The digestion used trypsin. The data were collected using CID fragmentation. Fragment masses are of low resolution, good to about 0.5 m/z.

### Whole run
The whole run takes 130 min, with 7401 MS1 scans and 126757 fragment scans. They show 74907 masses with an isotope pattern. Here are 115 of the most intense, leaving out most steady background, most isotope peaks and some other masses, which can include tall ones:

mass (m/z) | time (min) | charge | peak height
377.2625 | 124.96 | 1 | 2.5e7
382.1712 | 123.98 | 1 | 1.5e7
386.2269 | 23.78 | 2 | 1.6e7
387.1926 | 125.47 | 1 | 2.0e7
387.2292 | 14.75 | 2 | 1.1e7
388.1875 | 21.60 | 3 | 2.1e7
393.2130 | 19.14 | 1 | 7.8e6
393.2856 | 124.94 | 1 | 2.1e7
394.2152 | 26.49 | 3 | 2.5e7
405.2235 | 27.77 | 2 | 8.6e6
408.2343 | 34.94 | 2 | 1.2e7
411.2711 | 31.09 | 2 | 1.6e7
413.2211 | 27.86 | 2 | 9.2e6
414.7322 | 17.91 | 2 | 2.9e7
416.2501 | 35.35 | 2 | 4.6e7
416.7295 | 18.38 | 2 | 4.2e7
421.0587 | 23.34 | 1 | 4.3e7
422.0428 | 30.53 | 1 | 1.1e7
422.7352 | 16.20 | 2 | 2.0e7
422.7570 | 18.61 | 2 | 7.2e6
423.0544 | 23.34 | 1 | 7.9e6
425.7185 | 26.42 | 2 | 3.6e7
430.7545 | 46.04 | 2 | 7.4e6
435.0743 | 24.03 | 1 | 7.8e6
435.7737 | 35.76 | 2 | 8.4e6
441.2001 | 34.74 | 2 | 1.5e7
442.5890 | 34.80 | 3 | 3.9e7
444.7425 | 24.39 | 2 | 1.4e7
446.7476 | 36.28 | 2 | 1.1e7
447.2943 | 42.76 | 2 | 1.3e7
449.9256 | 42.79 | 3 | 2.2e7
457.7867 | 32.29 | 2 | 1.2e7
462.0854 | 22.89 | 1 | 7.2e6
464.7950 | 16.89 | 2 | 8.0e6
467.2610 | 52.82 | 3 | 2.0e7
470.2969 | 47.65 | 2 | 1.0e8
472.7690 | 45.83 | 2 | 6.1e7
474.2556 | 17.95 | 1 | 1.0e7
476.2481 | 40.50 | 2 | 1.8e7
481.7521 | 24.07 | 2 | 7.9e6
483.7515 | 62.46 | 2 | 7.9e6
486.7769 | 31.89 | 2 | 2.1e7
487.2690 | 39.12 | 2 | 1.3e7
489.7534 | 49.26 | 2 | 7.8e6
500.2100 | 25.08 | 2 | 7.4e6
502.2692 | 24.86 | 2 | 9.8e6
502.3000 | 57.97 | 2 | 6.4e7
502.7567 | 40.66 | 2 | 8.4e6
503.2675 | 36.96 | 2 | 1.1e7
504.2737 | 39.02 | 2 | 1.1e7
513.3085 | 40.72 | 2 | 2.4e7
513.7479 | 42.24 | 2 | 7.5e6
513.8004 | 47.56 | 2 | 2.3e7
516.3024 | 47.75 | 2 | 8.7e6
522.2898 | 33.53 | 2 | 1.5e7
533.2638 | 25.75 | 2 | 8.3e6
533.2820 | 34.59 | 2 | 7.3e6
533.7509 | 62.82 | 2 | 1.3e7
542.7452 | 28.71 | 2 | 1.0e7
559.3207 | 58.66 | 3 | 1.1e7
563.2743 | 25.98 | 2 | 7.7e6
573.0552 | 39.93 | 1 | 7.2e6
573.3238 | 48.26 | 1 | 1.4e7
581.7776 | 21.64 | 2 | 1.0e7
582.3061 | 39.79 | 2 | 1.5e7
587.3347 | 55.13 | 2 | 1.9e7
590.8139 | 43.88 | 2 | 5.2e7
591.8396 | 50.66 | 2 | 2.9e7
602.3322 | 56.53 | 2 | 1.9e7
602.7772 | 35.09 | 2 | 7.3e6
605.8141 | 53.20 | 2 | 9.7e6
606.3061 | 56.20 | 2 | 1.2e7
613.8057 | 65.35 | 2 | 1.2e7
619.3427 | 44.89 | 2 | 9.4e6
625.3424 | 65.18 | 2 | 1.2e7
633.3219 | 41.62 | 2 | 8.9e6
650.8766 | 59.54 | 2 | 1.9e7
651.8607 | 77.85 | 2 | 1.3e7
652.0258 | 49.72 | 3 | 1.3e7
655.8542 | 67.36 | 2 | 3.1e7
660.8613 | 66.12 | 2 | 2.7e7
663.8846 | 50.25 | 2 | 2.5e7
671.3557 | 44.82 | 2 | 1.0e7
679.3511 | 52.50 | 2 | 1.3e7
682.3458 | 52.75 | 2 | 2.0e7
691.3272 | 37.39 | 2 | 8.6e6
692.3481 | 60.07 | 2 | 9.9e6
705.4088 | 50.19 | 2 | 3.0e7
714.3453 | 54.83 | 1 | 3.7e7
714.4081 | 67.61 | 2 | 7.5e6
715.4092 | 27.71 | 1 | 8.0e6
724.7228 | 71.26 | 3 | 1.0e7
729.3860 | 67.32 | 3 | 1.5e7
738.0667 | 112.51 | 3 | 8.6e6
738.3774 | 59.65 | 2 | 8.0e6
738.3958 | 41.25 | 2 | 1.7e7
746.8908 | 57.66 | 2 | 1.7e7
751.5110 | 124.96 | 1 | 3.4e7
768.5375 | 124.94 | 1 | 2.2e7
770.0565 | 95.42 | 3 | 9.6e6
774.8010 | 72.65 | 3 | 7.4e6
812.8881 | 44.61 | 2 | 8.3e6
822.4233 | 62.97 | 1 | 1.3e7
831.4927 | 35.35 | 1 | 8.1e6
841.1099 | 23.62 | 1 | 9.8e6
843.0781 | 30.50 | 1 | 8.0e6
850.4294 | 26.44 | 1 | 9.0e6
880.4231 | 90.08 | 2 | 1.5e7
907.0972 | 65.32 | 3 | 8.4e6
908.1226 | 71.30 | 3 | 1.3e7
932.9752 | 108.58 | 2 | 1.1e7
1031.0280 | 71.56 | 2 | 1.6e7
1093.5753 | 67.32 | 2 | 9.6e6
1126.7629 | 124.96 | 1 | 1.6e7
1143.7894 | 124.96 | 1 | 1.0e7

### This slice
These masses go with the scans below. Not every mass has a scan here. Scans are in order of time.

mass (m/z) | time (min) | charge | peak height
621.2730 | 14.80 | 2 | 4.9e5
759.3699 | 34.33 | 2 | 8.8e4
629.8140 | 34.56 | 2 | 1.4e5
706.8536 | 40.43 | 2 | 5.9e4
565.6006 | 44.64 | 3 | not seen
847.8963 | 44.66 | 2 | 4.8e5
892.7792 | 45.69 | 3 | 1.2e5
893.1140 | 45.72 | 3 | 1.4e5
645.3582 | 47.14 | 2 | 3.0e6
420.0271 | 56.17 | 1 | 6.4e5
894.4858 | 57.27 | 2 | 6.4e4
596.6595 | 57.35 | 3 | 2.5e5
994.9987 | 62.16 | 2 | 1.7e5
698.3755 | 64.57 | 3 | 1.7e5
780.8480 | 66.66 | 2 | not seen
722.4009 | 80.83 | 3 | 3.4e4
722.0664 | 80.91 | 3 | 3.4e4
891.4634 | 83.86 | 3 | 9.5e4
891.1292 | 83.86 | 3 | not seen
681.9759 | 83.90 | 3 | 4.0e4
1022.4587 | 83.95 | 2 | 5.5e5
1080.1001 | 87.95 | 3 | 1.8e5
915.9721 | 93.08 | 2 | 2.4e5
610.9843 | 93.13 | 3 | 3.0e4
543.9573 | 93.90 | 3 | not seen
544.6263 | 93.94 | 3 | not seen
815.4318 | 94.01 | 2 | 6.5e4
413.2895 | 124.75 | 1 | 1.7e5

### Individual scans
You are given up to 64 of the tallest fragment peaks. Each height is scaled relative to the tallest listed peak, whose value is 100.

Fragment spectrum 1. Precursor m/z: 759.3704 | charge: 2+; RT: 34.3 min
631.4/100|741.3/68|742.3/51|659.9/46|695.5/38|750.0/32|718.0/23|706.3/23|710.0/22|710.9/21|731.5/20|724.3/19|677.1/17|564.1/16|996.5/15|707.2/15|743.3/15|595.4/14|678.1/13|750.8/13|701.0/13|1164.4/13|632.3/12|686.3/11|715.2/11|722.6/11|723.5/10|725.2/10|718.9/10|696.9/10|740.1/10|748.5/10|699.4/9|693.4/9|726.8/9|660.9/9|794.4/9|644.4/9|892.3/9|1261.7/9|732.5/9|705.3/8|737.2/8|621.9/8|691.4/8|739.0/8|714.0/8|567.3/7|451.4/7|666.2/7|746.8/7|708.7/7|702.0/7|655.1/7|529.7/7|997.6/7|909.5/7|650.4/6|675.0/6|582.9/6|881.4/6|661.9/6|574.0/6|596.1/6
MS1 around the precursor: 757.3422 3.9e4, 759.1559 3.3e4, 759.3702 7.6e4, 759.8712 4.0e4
Fragment matches: y5 (650.4), y6 +S (737.2), y7 +G (794.4), y8 +D (909.5), y9 +S (996.5), y11 +PA (1164.4), y11++ (582.9), y12 +P (1261.7), y12++ (631.4), y13++ +G (659.9), y14++ +A (695.5), b9 (724.3), y8-NH3 (892.3), b9-H2O (706.3), precursor-H2O++ (750.0), b9 isotope (725.2), y9 isotope (997.6)
Matches: {"GAAGPPASDGSAQLYR": 0.99}

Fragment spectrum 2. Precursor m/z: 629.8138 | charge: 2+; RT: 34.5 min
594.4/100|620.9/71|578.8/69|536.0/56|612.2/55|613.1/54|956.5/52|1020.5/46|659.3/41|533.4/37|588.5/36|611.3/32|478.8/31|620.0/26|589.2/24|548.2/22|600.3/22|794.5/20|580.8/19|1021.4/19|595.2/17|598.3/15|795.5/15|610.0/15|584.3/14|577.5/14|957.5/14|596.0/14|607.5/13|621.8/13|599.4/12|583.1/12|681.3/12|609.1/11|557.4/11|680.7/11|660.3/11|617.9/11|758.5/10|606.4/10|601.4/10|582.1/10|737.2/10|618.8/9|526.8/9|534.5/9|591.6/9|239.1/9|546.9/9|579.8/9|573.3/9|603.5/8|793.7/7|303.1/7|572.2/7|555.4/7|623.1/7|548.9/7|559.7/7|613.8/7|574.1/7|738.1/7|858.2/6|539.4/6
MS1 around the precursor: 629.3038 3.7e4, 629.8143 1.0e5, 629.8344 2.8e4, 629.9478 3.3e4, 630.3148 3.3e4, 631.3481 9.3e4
Fragment matches: y6 (659.3), y7 +V (758.5), y9 +PT (956.5), y9++ (478.8), y10++ +N (536.0), b3 +GMN (303.1), b6 +PTV (600.3), y5-H2O (584.3), a6 (572.2), precursor-H2O++ (620.9), b6 isotope (601.4), y6 isotope (660.3), y9 isotope (957.5)
Matches: {"GMNPTVGDQAIR": 0.90}

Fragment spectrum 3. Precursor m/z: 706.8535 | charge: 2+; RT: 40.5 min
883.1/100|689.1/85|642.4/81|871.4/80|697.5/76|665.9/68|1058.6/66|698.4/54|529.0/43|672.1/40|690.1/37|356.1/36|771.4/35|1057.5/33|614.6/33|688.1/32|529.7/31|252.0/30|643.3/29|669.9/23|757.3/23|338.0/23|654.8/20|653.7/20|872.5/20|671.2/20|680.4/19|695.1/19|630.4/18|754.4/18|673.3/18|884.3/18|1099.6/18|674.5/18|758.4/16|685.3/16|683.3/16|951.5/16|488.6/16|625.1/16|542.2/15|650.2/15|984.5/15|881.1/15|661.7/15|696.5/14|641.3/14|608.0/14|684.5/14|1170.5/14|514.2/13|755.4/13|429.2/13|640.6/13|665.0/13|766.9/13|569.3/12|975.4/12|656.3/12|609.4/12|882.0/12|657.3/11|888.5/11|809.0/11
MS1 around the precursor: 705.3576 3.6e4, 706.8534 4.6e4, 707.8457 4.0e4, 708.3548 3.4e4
Fragment matches: y5 (642.4), y6 +D (757.3), y7 +N (871.4), y8 +I (984.5), y9 +D (1099.6), b4 (429.2), b5 +I (542.2), b6 +N (656.3), b7 +D (771.4), b7-NH3 (754.4), a5 (514.2), precursor-H2O++ (697.5), y5 isotope (643.3), y7 isotope (872.5)
Matches: {"LAEDINDPEIQR": 0.99}

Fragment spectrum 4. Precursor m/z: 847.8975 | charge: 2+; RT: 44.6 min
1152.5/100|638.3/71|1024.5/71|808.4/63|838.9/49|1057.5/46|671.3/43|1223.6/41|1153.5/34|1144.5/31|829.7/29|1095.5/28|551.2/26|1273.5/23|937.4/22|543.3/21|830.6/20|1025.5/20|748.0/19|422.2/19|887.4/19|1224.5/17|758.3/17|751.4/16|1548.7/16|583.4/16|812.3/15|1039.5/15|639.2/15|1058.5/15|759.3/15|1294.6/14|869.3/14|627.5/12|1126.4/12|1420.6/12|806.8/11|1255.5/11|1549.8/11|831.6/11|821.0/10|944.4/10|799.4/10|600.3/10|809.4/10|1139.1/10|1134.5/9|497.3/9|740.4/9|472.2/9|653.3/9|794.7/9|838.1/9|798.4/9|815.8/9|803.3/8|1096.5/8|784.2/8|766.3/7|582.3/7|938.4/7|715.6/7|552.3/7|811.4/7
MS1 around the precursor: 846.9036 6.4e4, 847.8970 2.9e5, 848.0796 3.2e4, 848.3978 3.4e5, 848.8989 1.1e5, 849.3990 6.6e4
Fragment matches: y3 +FQK (422.2), y4 +E (551.2), y5 +S (638.3), y6 +L (751.4), y7 +G (808.4), y8 +E (937.4), y9 +S (1024.5), y10 +A (1095.5), y11 +G (1152.5), y12 +A (1223.6), y13 +A (1294.6), y15++ +EA (748.0), y16++ +E (812.3), b5 (472.2), b6 +A (543.3), b7 +G (600.3), b8 +A (671.3), b9 +S (758.3), b10 +E (887.4), b11 +G (944.4), b12 +L (1057.5), b13 +S (1144.5), b14 +E (1273.5), b15 +F (1420.6), b16 +Q (1548.7), y11-H2O (1134.5), y16-H2O++ (803.3), b7-H2O (582.3), b8-H2O (653.3), b10-H2O (869.3), b12-H2O (1039.5), b13-H2O (1126.4), b14-H2O (1255.5), precursor-H2O++ (838.9), y4 isotope (552.3), y5 isotope (639.2), y7 isotope (809.4), y8 isotope (938.4), y9 isotope (1025.5), b12 isotope (1058.5), y10 isotope (1096.5), y11 isotope (1153.5), y12 isotope (1224.5), b16 isotope (1549.8)
Matches: {"AEEAAAGASEGLSEFQK": 0.99}

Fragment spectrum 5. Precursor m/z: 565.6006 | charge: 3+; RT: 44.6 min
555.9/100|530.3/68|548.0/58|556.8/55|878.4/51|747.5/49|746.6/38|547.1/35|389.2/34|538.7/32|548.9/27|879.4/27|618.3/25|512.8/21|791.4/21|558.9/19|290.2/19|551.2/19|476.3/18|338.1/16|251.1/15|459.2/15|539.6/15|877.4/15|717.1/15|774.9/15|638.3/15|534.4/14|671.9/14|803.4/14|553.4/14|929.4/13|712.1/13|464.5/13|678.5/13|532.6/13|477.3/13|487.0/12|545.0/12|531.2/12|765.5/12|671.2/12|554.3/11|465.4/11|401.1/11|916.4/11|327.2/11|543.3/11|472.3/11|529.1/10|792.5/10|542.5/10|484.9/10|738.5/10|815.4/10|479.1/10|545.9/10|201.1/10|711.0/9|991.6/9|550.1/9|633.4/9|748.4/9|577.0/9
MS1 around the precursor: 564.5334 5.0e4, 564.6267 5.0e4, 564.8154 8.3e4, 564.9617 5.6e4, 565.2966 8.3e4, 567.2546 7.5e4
The same neutral mass as scan 4, in a different charge state and at about the same time. The peaks in common include scan 4's b5, b6, b8, y4 and y5.
Fragment matches: y4 (551.2), y5 +S (638.3), y9++ (512.8), y10++ +A (548.0), y11++ +G (577.0), b2 +AE (201.1), b4 +EA (401.1), b5 +A (472.3), b6 +A (543.3), b8 +GA (671.2), b15++ (711.0), b16++ +Q (774.9), y7-NH3 (791.4), y7-NH3 isotope (792.5)
Matches: {"AEEAAAGASEGLSEFQK": 0.99}

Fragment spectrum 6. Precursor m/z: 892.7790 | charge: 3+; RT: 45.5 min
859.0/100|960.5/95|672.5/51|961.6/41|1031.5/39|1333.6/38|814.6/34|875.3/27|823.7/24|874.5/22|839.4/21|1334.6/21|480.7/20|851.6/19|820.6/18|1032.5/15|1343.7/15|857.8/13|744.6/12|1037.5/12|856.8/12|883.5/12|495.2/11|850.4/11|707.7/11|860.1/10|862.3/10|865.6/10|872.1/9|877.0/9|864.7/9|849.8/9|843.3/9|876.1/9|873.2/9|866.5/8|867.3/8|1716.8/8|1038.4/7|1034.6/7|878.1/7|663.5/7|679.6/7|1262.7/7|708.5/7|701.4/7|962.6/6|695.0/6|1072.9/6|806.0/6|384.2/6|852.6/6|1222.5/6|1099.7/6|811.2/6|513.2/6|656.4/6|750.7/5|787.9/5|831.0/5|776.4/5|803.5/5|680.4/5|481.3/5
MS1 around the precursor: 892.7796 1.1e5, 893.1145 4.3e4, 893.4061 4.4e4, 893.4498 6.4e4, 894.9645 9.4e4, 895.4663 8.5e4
Fragment matches: y9 (960.5), y9++ (480.7), y10 +A (1031.5), y14 (1343.7), y14++ (672.5), y15++ +A (707.7), y18++ +PGA (820.6), b6 (495.2), b9 +PPS (776.4), b12 +SSS (1037.5), b15 +PGA (1262.7), b16 +A (1333.6), b18++ +PG (744.6), b19++ +S (787.9), b20++ +A (823.7), b21 +A (1716.8), b21++ (859.0), b25++ (1072.9), b20-H2O++ (814.6), b21-H2O++ (849.8), y9 isotope (961.6), y10 isotope (1032.5), b12 isotope (1038.4), b16 isotope (1334.6)
Matches: {"APPAASPPSSSSPGAAPGSAAPPAYTGNLK": 0.90}

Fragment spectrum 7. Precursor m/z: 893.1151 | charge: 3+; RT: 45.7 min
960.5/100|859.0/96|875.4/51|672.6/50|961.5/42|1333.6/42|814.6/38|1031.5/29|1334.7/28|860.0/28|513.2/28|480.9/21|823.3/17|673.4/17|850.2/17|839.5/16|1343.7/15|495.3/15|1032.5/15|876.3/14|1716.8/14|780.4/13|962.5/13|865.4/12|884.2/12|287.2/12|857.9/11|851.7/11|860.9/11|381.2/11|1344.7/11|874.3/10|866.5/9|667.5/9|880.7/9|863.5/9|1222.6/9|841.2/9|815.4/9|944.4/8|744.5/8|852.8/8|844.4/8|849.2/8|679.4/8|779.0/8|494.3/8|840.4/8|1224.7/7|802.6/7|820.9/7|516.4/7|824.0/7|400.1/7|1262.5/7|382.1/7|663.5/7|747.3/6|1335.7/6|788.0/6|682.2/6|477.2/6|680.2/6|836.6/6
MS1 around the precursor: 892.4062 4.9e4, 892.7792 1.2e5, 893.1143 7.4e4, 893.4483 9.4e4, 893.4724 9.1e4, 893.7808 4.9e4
Fragment matches: y9 (960.5), y9++ (480.9), y10 +A (1031.5), y10++ (516.4), y14 (1343.7), y14++ (672.6), y18++ (820.9), b6 (495.3), b15 (1262.5), b16 +A (1333.6), b16++ (667.5), b18++ +PG (744.5), b19++ +S (788.0), b20++ +A (823.3), b21 +A (1716.8), b21++ (859.0), b6-H2O (477.2), b19-H2O++ (779.0), b20-H2O++ (814.6), b21-H2O++ (850.2), y8 or b10 (863.5), y9 isotope (961.5), y10 isotope (1032.5), b16 isotope (1334.7), y14 isotope (1344.7)
Matches: {"APPAASPPSSSSPGAAPGSAAPPAYTGNLK via the M+1 peak": 0.60}

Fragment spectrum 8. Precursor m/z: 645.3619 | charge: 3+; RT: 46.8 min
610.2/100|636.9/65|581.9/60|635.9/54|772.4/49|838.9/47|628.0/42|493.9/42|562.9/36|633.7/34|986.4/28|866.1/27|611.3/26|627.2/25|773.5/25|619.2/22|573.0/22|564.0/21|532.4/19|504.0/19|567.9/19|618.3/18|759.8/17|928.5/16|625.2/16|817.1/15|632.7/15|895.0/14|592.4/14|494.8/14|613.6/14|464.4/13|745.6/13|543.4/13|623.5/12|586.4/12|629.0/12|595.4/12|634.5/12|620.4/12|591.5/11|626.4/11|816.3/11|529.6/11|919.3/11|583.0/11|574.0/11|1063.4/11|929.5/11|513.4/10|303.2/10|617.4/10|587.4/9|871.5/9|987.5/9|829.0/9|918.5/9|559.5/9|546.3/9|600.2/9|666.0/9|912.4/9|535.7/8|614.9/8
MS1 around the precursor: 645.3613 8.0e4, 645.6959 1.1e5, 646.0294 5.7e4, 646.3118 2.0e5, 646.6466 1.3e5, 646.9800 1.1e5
Fragment matches: y3 +VGK (303.2), y6 +AVI (586.4), y8 +EG (772.4), y9 +V (871.5), y10 +G (928.5), b10++ (504.0), b11 +G (1063.4), b11++ (532.4), b12++ +V (581.9), b18++ (866.1), b9-NH3 (918.5), y8 isotope (773.5), y10 isotope (929.5)
Matches: {"TPVHTIATNAGVEGAVIVGK": 0.90}

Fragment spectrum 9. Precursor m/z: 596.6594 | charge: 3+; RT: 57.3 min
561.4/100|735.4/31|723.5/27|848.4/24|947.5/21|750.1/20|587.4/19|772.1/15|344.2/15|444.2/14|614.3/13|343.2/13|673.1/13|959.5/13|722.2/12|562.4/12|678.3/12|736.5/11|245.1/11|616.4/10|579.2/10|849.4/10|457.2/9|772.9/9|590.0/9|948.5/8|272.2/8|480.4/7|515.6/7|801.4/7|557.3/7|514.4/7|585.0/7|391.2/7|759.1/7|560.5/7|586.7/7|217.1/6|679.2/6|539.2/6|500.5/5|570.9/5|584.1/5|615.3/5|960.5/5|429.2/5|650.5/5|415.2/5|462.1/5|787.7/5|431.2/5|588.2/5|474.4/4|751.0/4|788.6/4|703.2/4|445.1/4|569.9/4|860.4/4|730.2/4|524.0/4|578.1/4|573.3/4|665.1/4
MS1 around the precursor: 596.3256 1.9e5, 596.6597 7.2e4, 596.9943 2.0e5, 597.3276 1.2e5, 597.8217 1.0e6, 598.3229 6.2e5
Fragment matches: y2 +PR (272.2), y3 +A (343.2), y4 +T (444.2), y5 +L (557.3), y6 +G (614.3), y8++ +SQ (415.2), b8 (860.4), b9 +V (959.5), b10++ +S (524.0), b12++ +QG (616.4), b13++ +L (673.1), b14++ +T (723.5), b15++ +A (759.1), b15-H2O++ (750.1), y4 isotope (445.1), y6 isotope (615.3), b9 isotope (960.5)
Matches: {"LLAAQEYAVSQGLTAPR": 0.99}

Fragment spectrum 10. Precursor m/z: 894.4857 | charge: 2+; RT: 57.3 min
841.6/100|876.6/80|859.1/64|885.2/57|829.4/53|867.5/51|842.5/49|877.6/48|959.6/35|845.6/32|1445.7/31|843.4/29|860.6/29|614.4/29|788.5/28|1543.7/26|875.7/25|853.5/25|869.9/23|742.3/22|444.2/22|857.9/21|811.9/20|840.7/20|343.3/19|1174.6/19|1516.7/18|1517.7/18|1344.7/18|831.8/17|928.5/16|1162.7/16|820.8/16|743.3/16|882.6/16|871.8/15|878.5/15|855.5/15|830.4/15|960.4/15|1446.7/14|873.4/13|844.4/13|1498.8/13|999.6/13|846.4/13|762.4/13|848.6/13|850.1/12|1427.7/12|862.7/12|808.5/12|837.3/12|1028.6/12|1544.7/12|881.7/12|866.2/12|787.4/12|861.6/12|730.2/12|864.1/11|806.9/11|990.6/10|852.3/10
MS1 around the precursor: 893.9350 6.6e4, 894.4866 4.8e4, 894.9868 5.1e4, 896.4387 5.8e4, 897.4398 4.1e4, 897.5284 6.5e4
Same neutral mass as scan 9, in a different charge state and at about the same time. Shared peaks include scan 9's b8, b9, y3, y4 and y6.
Fragment matches: y3 +APR (343.3), y4 +T (444.2), y6 +GL (614.4), y7 +Q (742.3), y8 +S (829.4), y9 +V (928.5), y10 +A (999.6), y11 +Y (1162.7), b8 (860.6), b9 +V (959.6), b11 +SQ (1174.6), b13 +GL (1344.7), b14 +T (1445.7), b15 +A (1516.7), y15-H2O (1543.7), b10-H2O (1028.6), b14-H2O (1427.7), b15-H2O (1498.8), precursor-H2O++ (885.2), y8 isotope (830.4), b8 isotope (861.6), b9 isotope (960.4), b14 isotope (1446.7), b15 isotope (1517.7), y15-H2O isotope (1544.7)
Matches: {"LLAAQEYAVSQGLTAPR": 0.99}

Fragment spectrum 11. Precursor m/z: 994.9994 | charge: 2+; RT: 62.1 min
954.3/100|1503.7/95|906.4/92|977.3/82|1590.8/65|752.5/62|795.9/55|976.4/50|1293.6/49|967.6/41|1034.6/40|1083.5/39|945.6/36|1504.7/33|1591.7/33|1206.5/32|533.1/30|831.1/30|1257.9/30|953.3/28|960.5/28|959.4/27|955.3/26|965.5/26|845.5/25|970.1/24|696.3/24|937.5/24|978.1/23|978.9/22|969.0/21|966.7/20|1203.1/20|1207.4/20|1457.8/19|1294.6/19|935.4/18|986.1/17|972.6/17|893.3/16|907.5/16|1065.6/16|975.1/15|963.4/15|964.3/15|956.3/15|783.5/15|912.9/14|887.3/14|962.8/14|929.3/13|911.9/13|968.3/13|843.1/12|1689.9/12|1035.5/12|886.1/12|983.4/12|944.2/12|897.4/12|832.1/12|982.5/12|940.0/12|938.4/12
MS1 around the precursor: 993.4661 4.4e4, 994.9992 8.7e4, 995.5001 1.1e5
Fragment matches: y4 (533.1), y5 +Y (696.3), y7 +PL (906.4), y8 +Q (1034.6), y10 +GD (1206.5), y11 +S (1293.6), y13 +PL (1503.7), y13++ (752.5), y14 +S (1590.8), y14++ (795.9), y15 +V (1689.9), y15++ (845.5), b8 (783.5), b11 +GDQ (1083.5), b10-H2O (937.5), b11-H2O (1065.6), precursor-H2O++ (986.1), y7 isotope (907.5), b10-H2O isotope (938.4), y8 isotope (1035.5), y10 isotope (1207.4), y11 isotope (1294.6), y13 isotope (1504.7), y14 isotope (1591.7)
Matches: {"LSVVSPLSGDQPLYNEDR": 0.99}

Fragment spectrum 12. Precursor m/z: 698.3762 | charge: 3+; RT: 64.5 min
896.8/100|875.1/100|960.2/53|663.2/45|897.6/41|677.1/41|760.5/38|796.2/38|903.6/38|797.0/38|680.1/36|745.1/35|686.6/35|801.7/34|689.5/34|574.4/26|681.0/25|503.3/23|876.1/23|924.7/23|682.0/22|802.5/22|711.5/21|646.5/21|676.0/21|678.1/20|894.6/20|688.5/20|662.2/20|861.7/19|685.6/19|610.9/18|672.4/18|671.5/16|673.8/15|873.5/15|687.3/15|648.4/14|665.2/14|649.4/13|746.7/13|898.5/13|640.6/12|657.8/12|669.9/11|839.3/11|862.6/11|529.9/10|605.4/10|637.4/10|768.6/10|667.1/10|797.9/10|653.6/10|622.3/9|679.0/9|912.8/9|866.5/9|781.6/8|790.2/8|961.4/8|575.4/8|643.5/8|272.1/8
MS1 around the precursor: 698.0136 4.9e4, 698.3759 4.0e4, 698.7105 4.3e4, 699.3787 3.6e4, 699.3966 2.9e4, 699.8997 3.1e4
Fragment matches: y4 (503.3), y5 +A (574.4), y8 +ADI (873.5), y15++ (745.1), y16++ +L (801.7), y17++ +F (875.1), y18++ +V (924.7), b6 (605.4), b14++ (646.5), b16++ +DI (760.5), b17++ +A (796.2), b19++ +SQ (903.6), b8 or b18++ (839.3), y19++ or b20++ (960.2), y5 isotope (575.4)
Matches: {"SSAVFLPHGPGAVADIASQIR": 0.99}

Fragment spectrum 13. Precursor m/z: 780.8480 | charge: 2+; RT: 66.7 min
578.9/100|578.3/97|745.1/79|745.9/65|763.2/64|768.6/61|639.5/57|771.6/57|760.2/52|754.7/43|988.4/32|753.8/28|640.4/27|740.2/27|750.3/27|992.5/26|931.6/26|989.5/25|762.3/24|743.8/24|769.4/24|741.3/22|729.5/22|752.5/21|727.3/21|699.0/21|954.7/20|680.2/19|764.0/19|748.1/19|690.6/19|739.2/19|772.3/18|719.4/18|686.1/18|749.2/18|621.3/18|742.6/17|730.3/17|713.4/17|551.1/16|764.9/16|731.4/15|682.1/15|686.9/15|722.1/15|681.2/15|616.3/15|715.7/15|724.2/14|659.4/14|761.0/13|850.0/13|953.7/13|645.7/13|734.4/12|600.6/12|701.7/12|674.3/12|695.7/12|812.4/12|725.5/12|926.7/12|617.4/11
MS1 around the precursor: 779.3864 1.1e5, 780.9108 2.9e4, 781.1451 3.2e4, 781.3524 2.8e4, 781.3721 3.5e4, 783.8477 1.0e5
Fragment matches: y6 (621.3), y7 +E (750.3), y9 +LE (992.5), y10++ +Y (578.3), b4-H2O (551.1), precursor-H2O++ (771.6)
Matches: {"[Acetyl]-M[Oxidation]ESYLEENFGGVK": 0.90}

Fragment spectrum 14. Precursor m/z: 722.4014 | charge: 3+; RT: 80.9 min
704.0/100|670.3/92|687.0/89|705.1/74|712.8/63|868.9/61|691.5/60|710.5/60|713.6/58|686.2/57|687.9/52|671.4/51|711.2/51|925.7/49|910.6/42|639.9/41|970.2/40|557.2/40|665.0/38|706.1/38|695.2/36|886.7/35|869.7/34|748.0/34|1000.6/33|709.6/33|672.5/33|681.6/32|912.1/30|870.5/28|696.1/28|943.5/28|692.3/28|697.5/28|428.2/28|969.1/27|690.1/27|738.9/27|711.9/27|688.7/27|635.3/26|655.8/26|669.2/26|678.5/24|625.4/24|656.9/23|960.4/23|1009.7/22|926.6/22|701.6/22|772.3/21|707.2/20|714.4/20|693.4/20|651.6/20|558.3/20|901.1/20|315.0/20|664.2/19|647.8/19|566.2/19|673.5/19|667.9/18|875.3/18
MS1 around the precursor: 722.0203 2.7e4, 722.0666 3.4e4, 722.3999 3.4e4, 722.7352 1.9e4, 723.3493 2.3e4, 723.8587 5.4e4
Fragment matches: y3 +PAK (315.0), y4 +L (428.2), y5 +E (557.2), y17++ (912.1), y18++ +N (969.1), b12++ (647.8), b13++ +S (691.5), b16++ +LLE (868.9), b17++ +L (925.7), b19++ +PA (1009.7), y6 or b6 (670.3), b14-H2O++ or y14-H2O++ (738.9), y14++ or b14++ (748.0)
Matches: {"LNNAEKPGDLLESLLELPAK via the M+1 peak": 0.99}

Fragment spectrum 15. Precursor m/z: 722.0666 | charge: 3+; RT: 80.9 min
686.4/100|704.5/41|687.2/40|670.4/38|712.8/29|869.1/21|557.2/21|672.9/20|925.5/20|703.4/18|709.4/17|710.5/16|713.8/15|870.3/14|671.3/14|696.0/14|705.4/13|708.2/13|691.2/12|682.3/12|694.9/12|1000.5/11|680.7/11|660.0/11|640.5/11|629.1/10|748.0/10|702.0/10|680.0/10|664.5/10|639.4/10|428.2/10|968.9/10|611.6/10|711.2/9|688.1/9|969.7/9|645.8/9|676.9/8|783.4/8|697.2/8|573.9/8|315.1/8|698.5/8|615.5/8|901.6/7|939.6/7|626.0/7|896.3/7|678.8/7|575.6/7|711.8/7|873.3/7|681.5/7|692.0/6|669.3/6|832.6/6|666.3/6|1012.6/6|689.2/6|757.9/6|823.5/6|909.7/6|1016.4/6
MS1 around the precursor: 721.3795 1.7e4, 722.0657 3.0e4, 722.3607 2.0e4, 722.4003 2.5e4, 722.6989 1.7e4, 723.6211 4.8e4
Fragment matches: y3 +PAK (315.1), y4 +L (428.2), y5 +E (557.2), y6 +L (670.4), y7 +L (783.4), y18++ (968.9), b9 (939.6), b13++ (691.2), b16++ +LLE (869.1), b17++ +L (925.5), y14++ or b14++ (748.0), y6 isotope (671.3)
Matches: {"LNNAEKPGDLLESLLELPAK": 0.99}

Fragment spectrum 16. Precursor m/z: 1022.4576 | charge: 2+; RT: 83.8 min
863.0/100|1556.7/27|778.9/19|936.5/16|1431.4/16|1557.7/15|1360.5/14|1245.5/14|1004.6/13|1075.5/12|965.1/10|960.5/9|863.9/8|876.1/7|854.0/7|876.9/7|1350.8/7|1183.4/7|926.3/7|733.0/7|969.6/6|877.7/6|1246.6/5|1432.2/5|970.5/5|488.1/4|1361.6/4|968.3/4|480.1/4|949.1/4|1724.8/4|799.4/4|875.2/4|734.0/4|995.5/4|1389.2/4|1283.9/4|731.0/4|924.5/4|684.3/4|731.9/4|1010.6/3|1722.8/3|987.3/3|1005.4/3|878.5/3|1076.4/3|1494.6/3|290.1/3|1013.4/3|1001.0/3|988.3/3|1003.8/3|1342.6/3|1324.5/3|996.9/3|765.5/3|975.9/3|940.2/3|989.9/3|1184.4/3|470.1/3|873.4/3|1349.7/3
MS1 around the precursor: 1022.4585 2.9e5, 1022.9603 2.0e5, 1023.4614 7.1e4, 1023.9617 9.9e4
Fragment matches: y6 (873.4), y7 +S (960.5), y8 +D (1075.5), y10 +GL (1245.5), y11 +D (1360.5), y13 +PV (1556.7), y13++ (778.9), y15 +PA (1724.8), y15++ (863.0), y16++ +F (936.5), y17++ +G (965.1), b5 (488.1), b7 +PV (684.3), b8 +D (799.4), b10 +GL (969.6), b14 (1494.6), b16 +DI (1722.8), y11-H2O (1342.6), b5-H2O (470.1), b10 isotope (970.5), y8 isotope (1076.4), y10 isotope (1246.6), y11 isotope (1361.6), y13 isotope (1557.7)
Matches: {"DGFPAPVDGLDSC[Carbamidomethyl]YDIFR": 0.99}

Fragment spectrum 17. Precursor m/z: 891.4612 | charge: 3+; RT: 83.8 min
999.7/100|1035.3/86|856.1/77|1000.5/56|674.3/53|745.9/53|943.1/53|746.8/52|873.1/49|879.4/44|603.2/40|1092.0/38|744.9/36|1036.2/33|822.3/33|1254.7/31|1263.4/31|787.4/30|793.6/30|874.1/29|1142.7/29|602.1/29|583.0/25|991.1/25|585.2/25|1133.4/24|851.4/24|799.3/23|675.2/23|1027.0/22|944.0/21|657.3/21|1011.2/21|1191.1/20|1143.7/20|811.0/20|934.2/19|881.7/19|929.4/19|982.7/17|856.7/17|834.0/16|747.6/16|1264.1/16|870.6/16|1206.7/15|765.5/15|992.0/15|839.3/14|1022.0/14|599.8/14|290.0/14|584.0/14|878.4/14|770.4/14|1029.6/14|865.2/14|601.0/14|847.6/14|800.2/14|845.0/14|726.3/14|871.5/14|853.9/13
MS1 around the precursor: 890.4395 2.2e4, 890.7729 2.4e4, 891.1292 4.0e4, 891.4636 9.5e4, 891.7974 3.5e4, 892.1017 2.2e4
Fragment matches: y5 (603.2), y6 +A (674.3), y7 +L (787.4), y9 +EL (1029.6), b7 (799.3), b15++ (822.3), b17++ +EL (943.1), b18++ +L (999.7), b19++ +A (1035.3), b20++ +N (1092.0), b22++ +TQ (1206.7), b23++ +L (1263.4), y6-NH3 (657.3), y7-NH3 (770.4), b8-H2O (878.4), b8-NH3 or y16-H2O++ (879.4), y10 or b21++ (1142.7), y6 isotope (675.2), b7 isotope (800.2)
Matches: {"HAANYLEPAASEQFLELLANTQLK via the M+1 peak": 0.90}

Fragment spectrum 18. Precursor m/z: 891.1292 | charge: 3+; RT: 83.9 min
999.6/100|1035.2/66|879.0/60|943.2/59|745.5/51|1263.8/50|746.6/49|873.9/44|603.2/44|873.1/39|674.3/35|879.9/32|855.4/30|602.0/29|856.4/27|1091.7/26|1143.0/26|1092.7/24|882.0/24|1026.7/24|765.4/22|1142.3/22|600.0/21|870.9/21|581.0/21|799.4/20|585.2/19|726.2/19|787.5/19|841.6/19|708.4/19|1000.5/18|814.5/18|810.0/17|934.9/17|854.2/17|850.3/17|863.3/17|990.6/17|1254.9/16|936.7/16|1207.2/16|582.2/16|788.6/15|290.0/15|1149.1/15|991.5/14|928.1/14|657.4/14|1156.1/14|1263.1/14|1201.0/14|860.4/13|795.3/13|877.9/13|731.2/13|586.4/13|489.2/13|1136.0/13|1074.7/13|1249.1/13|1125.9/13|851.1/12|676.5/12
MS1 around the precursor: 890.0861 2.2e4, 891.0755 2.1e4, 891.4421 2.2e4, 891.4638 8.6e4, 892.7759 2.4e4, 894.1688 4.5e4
Fragment matches: y4 (489.2), y5 +N (603.2), y6 +A (674.3), y7 +L (787.5), b7 (799.4), b17++ (943.2), b18++ +L (999.6), b19++ +A (1035.2), b23++ (1263.1), y5-H2O (585.2), b18-H2O++ (990.6)
Matches: {"HAANYLEPAASEQFLELLANTQLK": 0.90}

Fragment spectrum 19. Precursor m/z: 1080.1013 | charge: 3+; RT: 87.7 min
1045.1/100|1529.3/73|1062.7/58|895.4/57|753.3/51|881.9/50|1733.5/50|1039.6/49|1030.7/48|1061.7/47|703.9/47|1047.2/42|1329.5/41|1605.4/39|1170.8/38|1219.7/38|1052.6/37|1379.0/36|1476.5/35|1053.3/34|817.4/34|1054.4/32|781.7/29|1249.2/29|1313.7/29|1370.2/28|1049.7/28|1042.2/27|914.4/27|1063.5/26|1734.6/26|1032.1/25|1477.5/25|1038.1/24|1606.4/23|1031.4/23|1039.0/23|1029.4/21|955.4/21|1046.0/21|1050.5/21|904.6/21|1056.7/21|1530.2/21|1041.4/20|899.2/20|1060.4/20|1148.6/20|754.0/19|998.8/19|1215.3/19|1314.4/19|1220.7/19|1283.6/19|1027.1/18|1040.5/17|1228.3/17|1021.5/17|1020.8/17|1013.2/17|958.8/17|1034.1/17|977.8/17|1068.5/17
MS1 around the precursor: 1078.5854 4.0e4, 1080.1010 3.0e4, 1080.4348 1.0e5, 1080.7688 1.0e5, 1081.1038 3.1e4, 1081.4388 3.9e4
Fragment matches: y8 (899.2), y12 (1329.5), y13 +F (1476.5), y14 +E (1605.4), y16 +GA (1733.5), y22++ (1249.2), y23++ +E (1313.7), b10 (1148.6), b12++ +EE (703.9), b13++ +V (753.3), b14++ +G (781.7), b15++ +A (817.4), b16++ +E (881.9), b17++ +F (955.4), b18++ +D (1013.2), b21++ +EGE (1170.8), b22++ +D (1228.3), b24++ +GD (1314.4), b25++ +E (1379.0), b28++ +GDE (1529.3), b19-H2O++ (1068.5), y13 isotope (1477.5), y14 isotope (1606.4), y16 isotope (1734.6)
Matches: {"EDLAALEKDYEEVGAEFDEGEDGDEGDEY": 0.99}

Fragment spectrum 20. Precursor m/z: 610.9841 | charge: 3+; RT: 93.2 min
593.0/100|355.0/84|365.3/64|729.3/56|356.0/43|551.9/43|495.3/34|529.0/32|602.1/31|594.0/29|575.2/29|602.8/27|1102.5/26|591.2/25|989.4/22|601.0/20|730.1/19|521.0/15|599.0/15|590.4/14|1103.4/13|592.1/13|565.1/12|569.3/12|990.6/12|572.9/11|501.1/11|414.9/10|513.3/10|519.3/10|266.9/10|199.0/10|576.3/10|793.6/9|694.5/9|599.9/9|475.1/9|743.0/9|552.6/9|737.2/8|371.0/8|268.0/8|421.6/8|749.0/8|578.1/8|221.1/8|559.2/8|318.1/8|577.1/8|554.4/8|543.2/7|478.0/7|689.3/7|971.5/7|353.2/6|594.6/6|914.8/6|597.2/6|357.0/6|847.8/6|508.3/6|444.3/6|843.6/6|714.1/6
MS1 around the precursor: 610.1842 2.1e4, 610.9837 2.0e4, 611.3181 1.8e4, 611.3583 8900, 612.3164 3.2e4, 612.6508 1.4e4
Fragment matches: y5 (519.3), y7 +PL (729.3), b14++ (793.6), y5-H2O (501.1), b5-H2O (597.2), b10-H2O++ (591.2), b13-H2O++ (749.0), y7++ or b6++ (365.3), y8++ or b7++ (421.6), y9++ or b8++ (495.3), y10++ or b9++ (551.9), b8 or y9 (989.4), b9 or y10 (1102.5), y7 isotope (730.1)
Matches: {"EEGLWNLFIPLDSAAR": 0.90}

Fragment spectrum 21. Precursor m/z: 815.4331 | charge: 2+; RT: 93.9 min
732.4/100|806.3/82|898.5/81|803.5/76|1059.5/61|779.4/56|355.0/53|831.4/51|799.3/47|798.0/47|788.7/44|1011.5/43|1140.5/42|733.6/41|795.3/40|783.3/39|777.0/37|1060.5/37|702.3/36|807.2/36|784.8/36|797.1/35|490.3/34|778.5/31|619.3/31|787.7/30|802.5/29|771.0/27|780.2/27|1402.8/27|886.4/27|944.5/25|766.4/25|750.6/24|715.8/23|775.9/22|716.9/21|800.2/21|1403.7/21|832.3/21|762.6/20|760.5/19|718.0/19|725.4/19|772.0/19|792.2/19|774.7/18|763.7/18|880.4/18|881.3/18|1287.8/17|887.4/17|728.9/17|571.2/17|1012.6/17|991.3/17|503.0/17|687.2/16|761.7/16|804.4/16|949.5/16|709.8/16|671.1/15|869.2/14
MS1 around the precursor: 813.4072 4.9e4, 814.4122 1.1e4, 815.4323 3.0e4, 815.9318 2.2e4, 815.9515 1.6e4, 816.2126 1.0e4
Fragment matches: y4 (490.3), y5 +E (619.3), y6 +I (732.4), y7 +V (831.4), y8 +L (944.5), y9 +D (1059.5), b6 (571.2), b8 +DL (799.3), b9 +V (898.5), b10 +I (1011.5), b11 +E (1140.5), b9-H2O (880.4), precursor-H2O++ (806.3), b8 isotope (800.2), y7 isotope (832.3), b10 isotope (1012.6), y9 isotope (1060.5)
Matches: {"GAVDDLDLVIETLEK": 0.99}

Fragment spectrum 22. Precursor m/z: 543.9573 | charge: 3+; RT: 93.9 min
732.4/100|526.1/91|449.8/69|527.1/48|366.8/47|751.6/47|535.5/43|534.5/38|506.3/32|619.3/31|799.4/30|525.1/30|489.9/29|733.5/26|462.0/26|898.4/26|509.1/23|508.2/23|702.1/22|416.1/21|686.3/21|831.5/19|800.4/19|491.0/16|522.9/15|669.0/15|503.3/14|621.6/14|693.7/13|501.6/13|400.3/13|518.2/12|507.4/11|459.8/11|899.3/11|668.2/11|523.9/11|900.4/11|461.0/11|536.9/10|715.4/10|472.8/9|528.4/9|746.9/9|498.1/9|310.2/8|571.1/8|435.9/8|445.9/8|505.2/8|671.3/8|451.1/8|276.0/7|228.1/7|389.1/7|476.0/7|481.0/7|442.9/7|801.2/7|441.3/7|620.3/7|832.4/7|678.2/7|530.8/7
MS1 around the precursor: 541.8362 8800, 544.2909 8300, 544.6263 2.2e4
The same neutral mass as scan 21, in a different charge state and at about the same time. Shared peaks include that scan's b8, b9, y5, y6 and y7.
Fragment matches: y2 +EK (276.0), y3 +L (389.1), y5 +ET (619.3), y5++ (310.2), y6 +I (732.4), y6++ (366.8), y7 +V (831.5), y7++ (416.1), y8++ +L (472.8), y12++ (702.1), y13++ +V (751.6), b3 +GAV (228.1), b7 (686.3), b8 +L (799.4), b8++ (400.3), b9 +V (898.4), b9++ (449.8), b10++ +I (506.3), b12++ +ET (621.6), b6 or b11++ (571.1), y5 isotope (620.3), y6 isotope (733.5), b8 isotope (800.4), y7 isotope (832.4), b9 isotope (899.3)
Matches: {"GAVDDLDLVIETLEK": 0.99}

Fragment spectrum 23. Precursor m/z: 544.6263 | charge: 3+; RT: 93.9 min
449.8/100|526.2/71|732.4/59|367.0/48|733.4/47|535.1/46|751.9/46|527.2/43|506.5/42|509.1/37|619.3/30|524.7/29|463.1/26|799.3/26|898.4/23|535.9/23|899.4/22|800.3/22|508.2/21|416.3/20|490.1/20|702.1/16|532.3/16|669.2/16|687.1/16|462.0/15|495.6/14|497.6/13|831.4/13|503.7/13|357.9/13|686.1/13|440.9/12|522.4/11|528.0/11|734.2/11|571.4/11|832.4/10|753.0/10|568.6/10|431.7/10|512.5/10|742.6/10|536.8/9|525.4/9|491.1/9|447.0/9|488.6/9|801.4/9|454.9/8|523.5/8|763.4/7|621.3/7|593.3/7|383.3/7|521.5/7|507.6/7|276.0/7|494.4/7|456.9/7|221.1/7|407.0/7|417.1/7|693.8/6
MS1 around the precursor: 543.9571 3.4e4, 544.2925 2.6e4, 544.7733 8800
Fragment matches: y2 +EK (276.0), y4 +TL (490.1), y5 +E (619.3), y6 +I (732.4), y7 +V (831.4), y7++ (416.3), y12++ (702.1), y13++ +V (751.9), b8 (799.3), b9 +V (898.4), b9++ (449.8), b10++ +I (506.5), b12++ +ET (621.3), y9-H2O++ (521.5), b14++ or y13-H2O++ (742.6)
Matches: {"GAVDDLDLVIETLEK via the M+2 peak": 0.99}

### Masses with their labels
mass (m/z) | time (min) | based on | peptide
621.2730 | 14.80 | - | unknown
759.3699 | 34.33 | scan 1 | GAAGPPASDGSAQLYR
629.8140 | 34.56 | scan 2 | GMNPTVGDQAIR
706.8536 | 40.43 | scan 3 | LAEDINDPEIQR
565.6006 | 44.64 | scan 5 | AEEAAAGASEGLSEFQK
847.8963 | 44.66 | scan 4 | AEEAAAGASEGLSEFQK
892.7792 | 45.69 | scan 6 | APPAASPPSSSSPGAAPGSAAPPAYTGNLK
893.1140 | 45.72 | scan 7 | APPAASPPSSSSPGAAPGSAAPPAYTGNLK via the M+1 peak (uncertain)
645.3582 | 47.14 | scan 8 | TPVHTIATNAGVEGAVIVGK
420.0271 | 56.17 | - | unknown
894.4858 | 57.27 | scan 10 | LLAAQEYAVSQGLTAPR
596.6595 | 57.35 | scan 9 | LLAAQEYAVSQGLTAPR
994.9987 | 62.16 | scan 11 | LSVVSPLSGDQPLYNEDR
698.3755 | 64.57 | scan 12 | SSAVFLPHGPGAVADIASQIR
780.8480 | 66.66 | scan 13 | [Acetyl]-M[Oxidation]ESYLEENFGGVK
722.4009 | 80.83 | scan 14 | LNNAEKPGDLLESLLELPAK via the M+1 peak
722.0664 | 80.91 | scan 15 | LNNAEKPGDLLESLLELPAK
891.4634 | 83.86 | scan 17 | HAANYLEPAASEQFLELLANTQLK via the M+1 peak
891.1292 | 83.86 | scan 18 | HAANYLEPAASEQFLELLANTQLK
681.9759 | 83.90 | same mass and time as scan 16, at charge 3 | DGFPAPVDGLDSC[Carbamidomethyl]YDIFR
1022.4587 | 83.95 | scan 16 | DGFPAPVDGLDSC[Carbamidomethyl]YDIFR
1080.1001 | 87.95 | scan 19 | EDLAALEKDYEEVGAEFDEGEDGDEGDEY
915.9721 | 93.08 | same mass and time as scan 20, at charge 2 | EEGLWNLFIPLDSAAR
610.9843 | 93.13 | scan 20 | EEGLWNLFIPLDSAAR
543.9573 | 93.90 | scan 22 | GAVDDLDLVIETLEK
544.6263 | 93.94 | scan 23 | GAVDDLDLVIETLEK via the M+2 peak
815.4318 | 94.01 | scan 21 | GAVDDLDLVIETLEK
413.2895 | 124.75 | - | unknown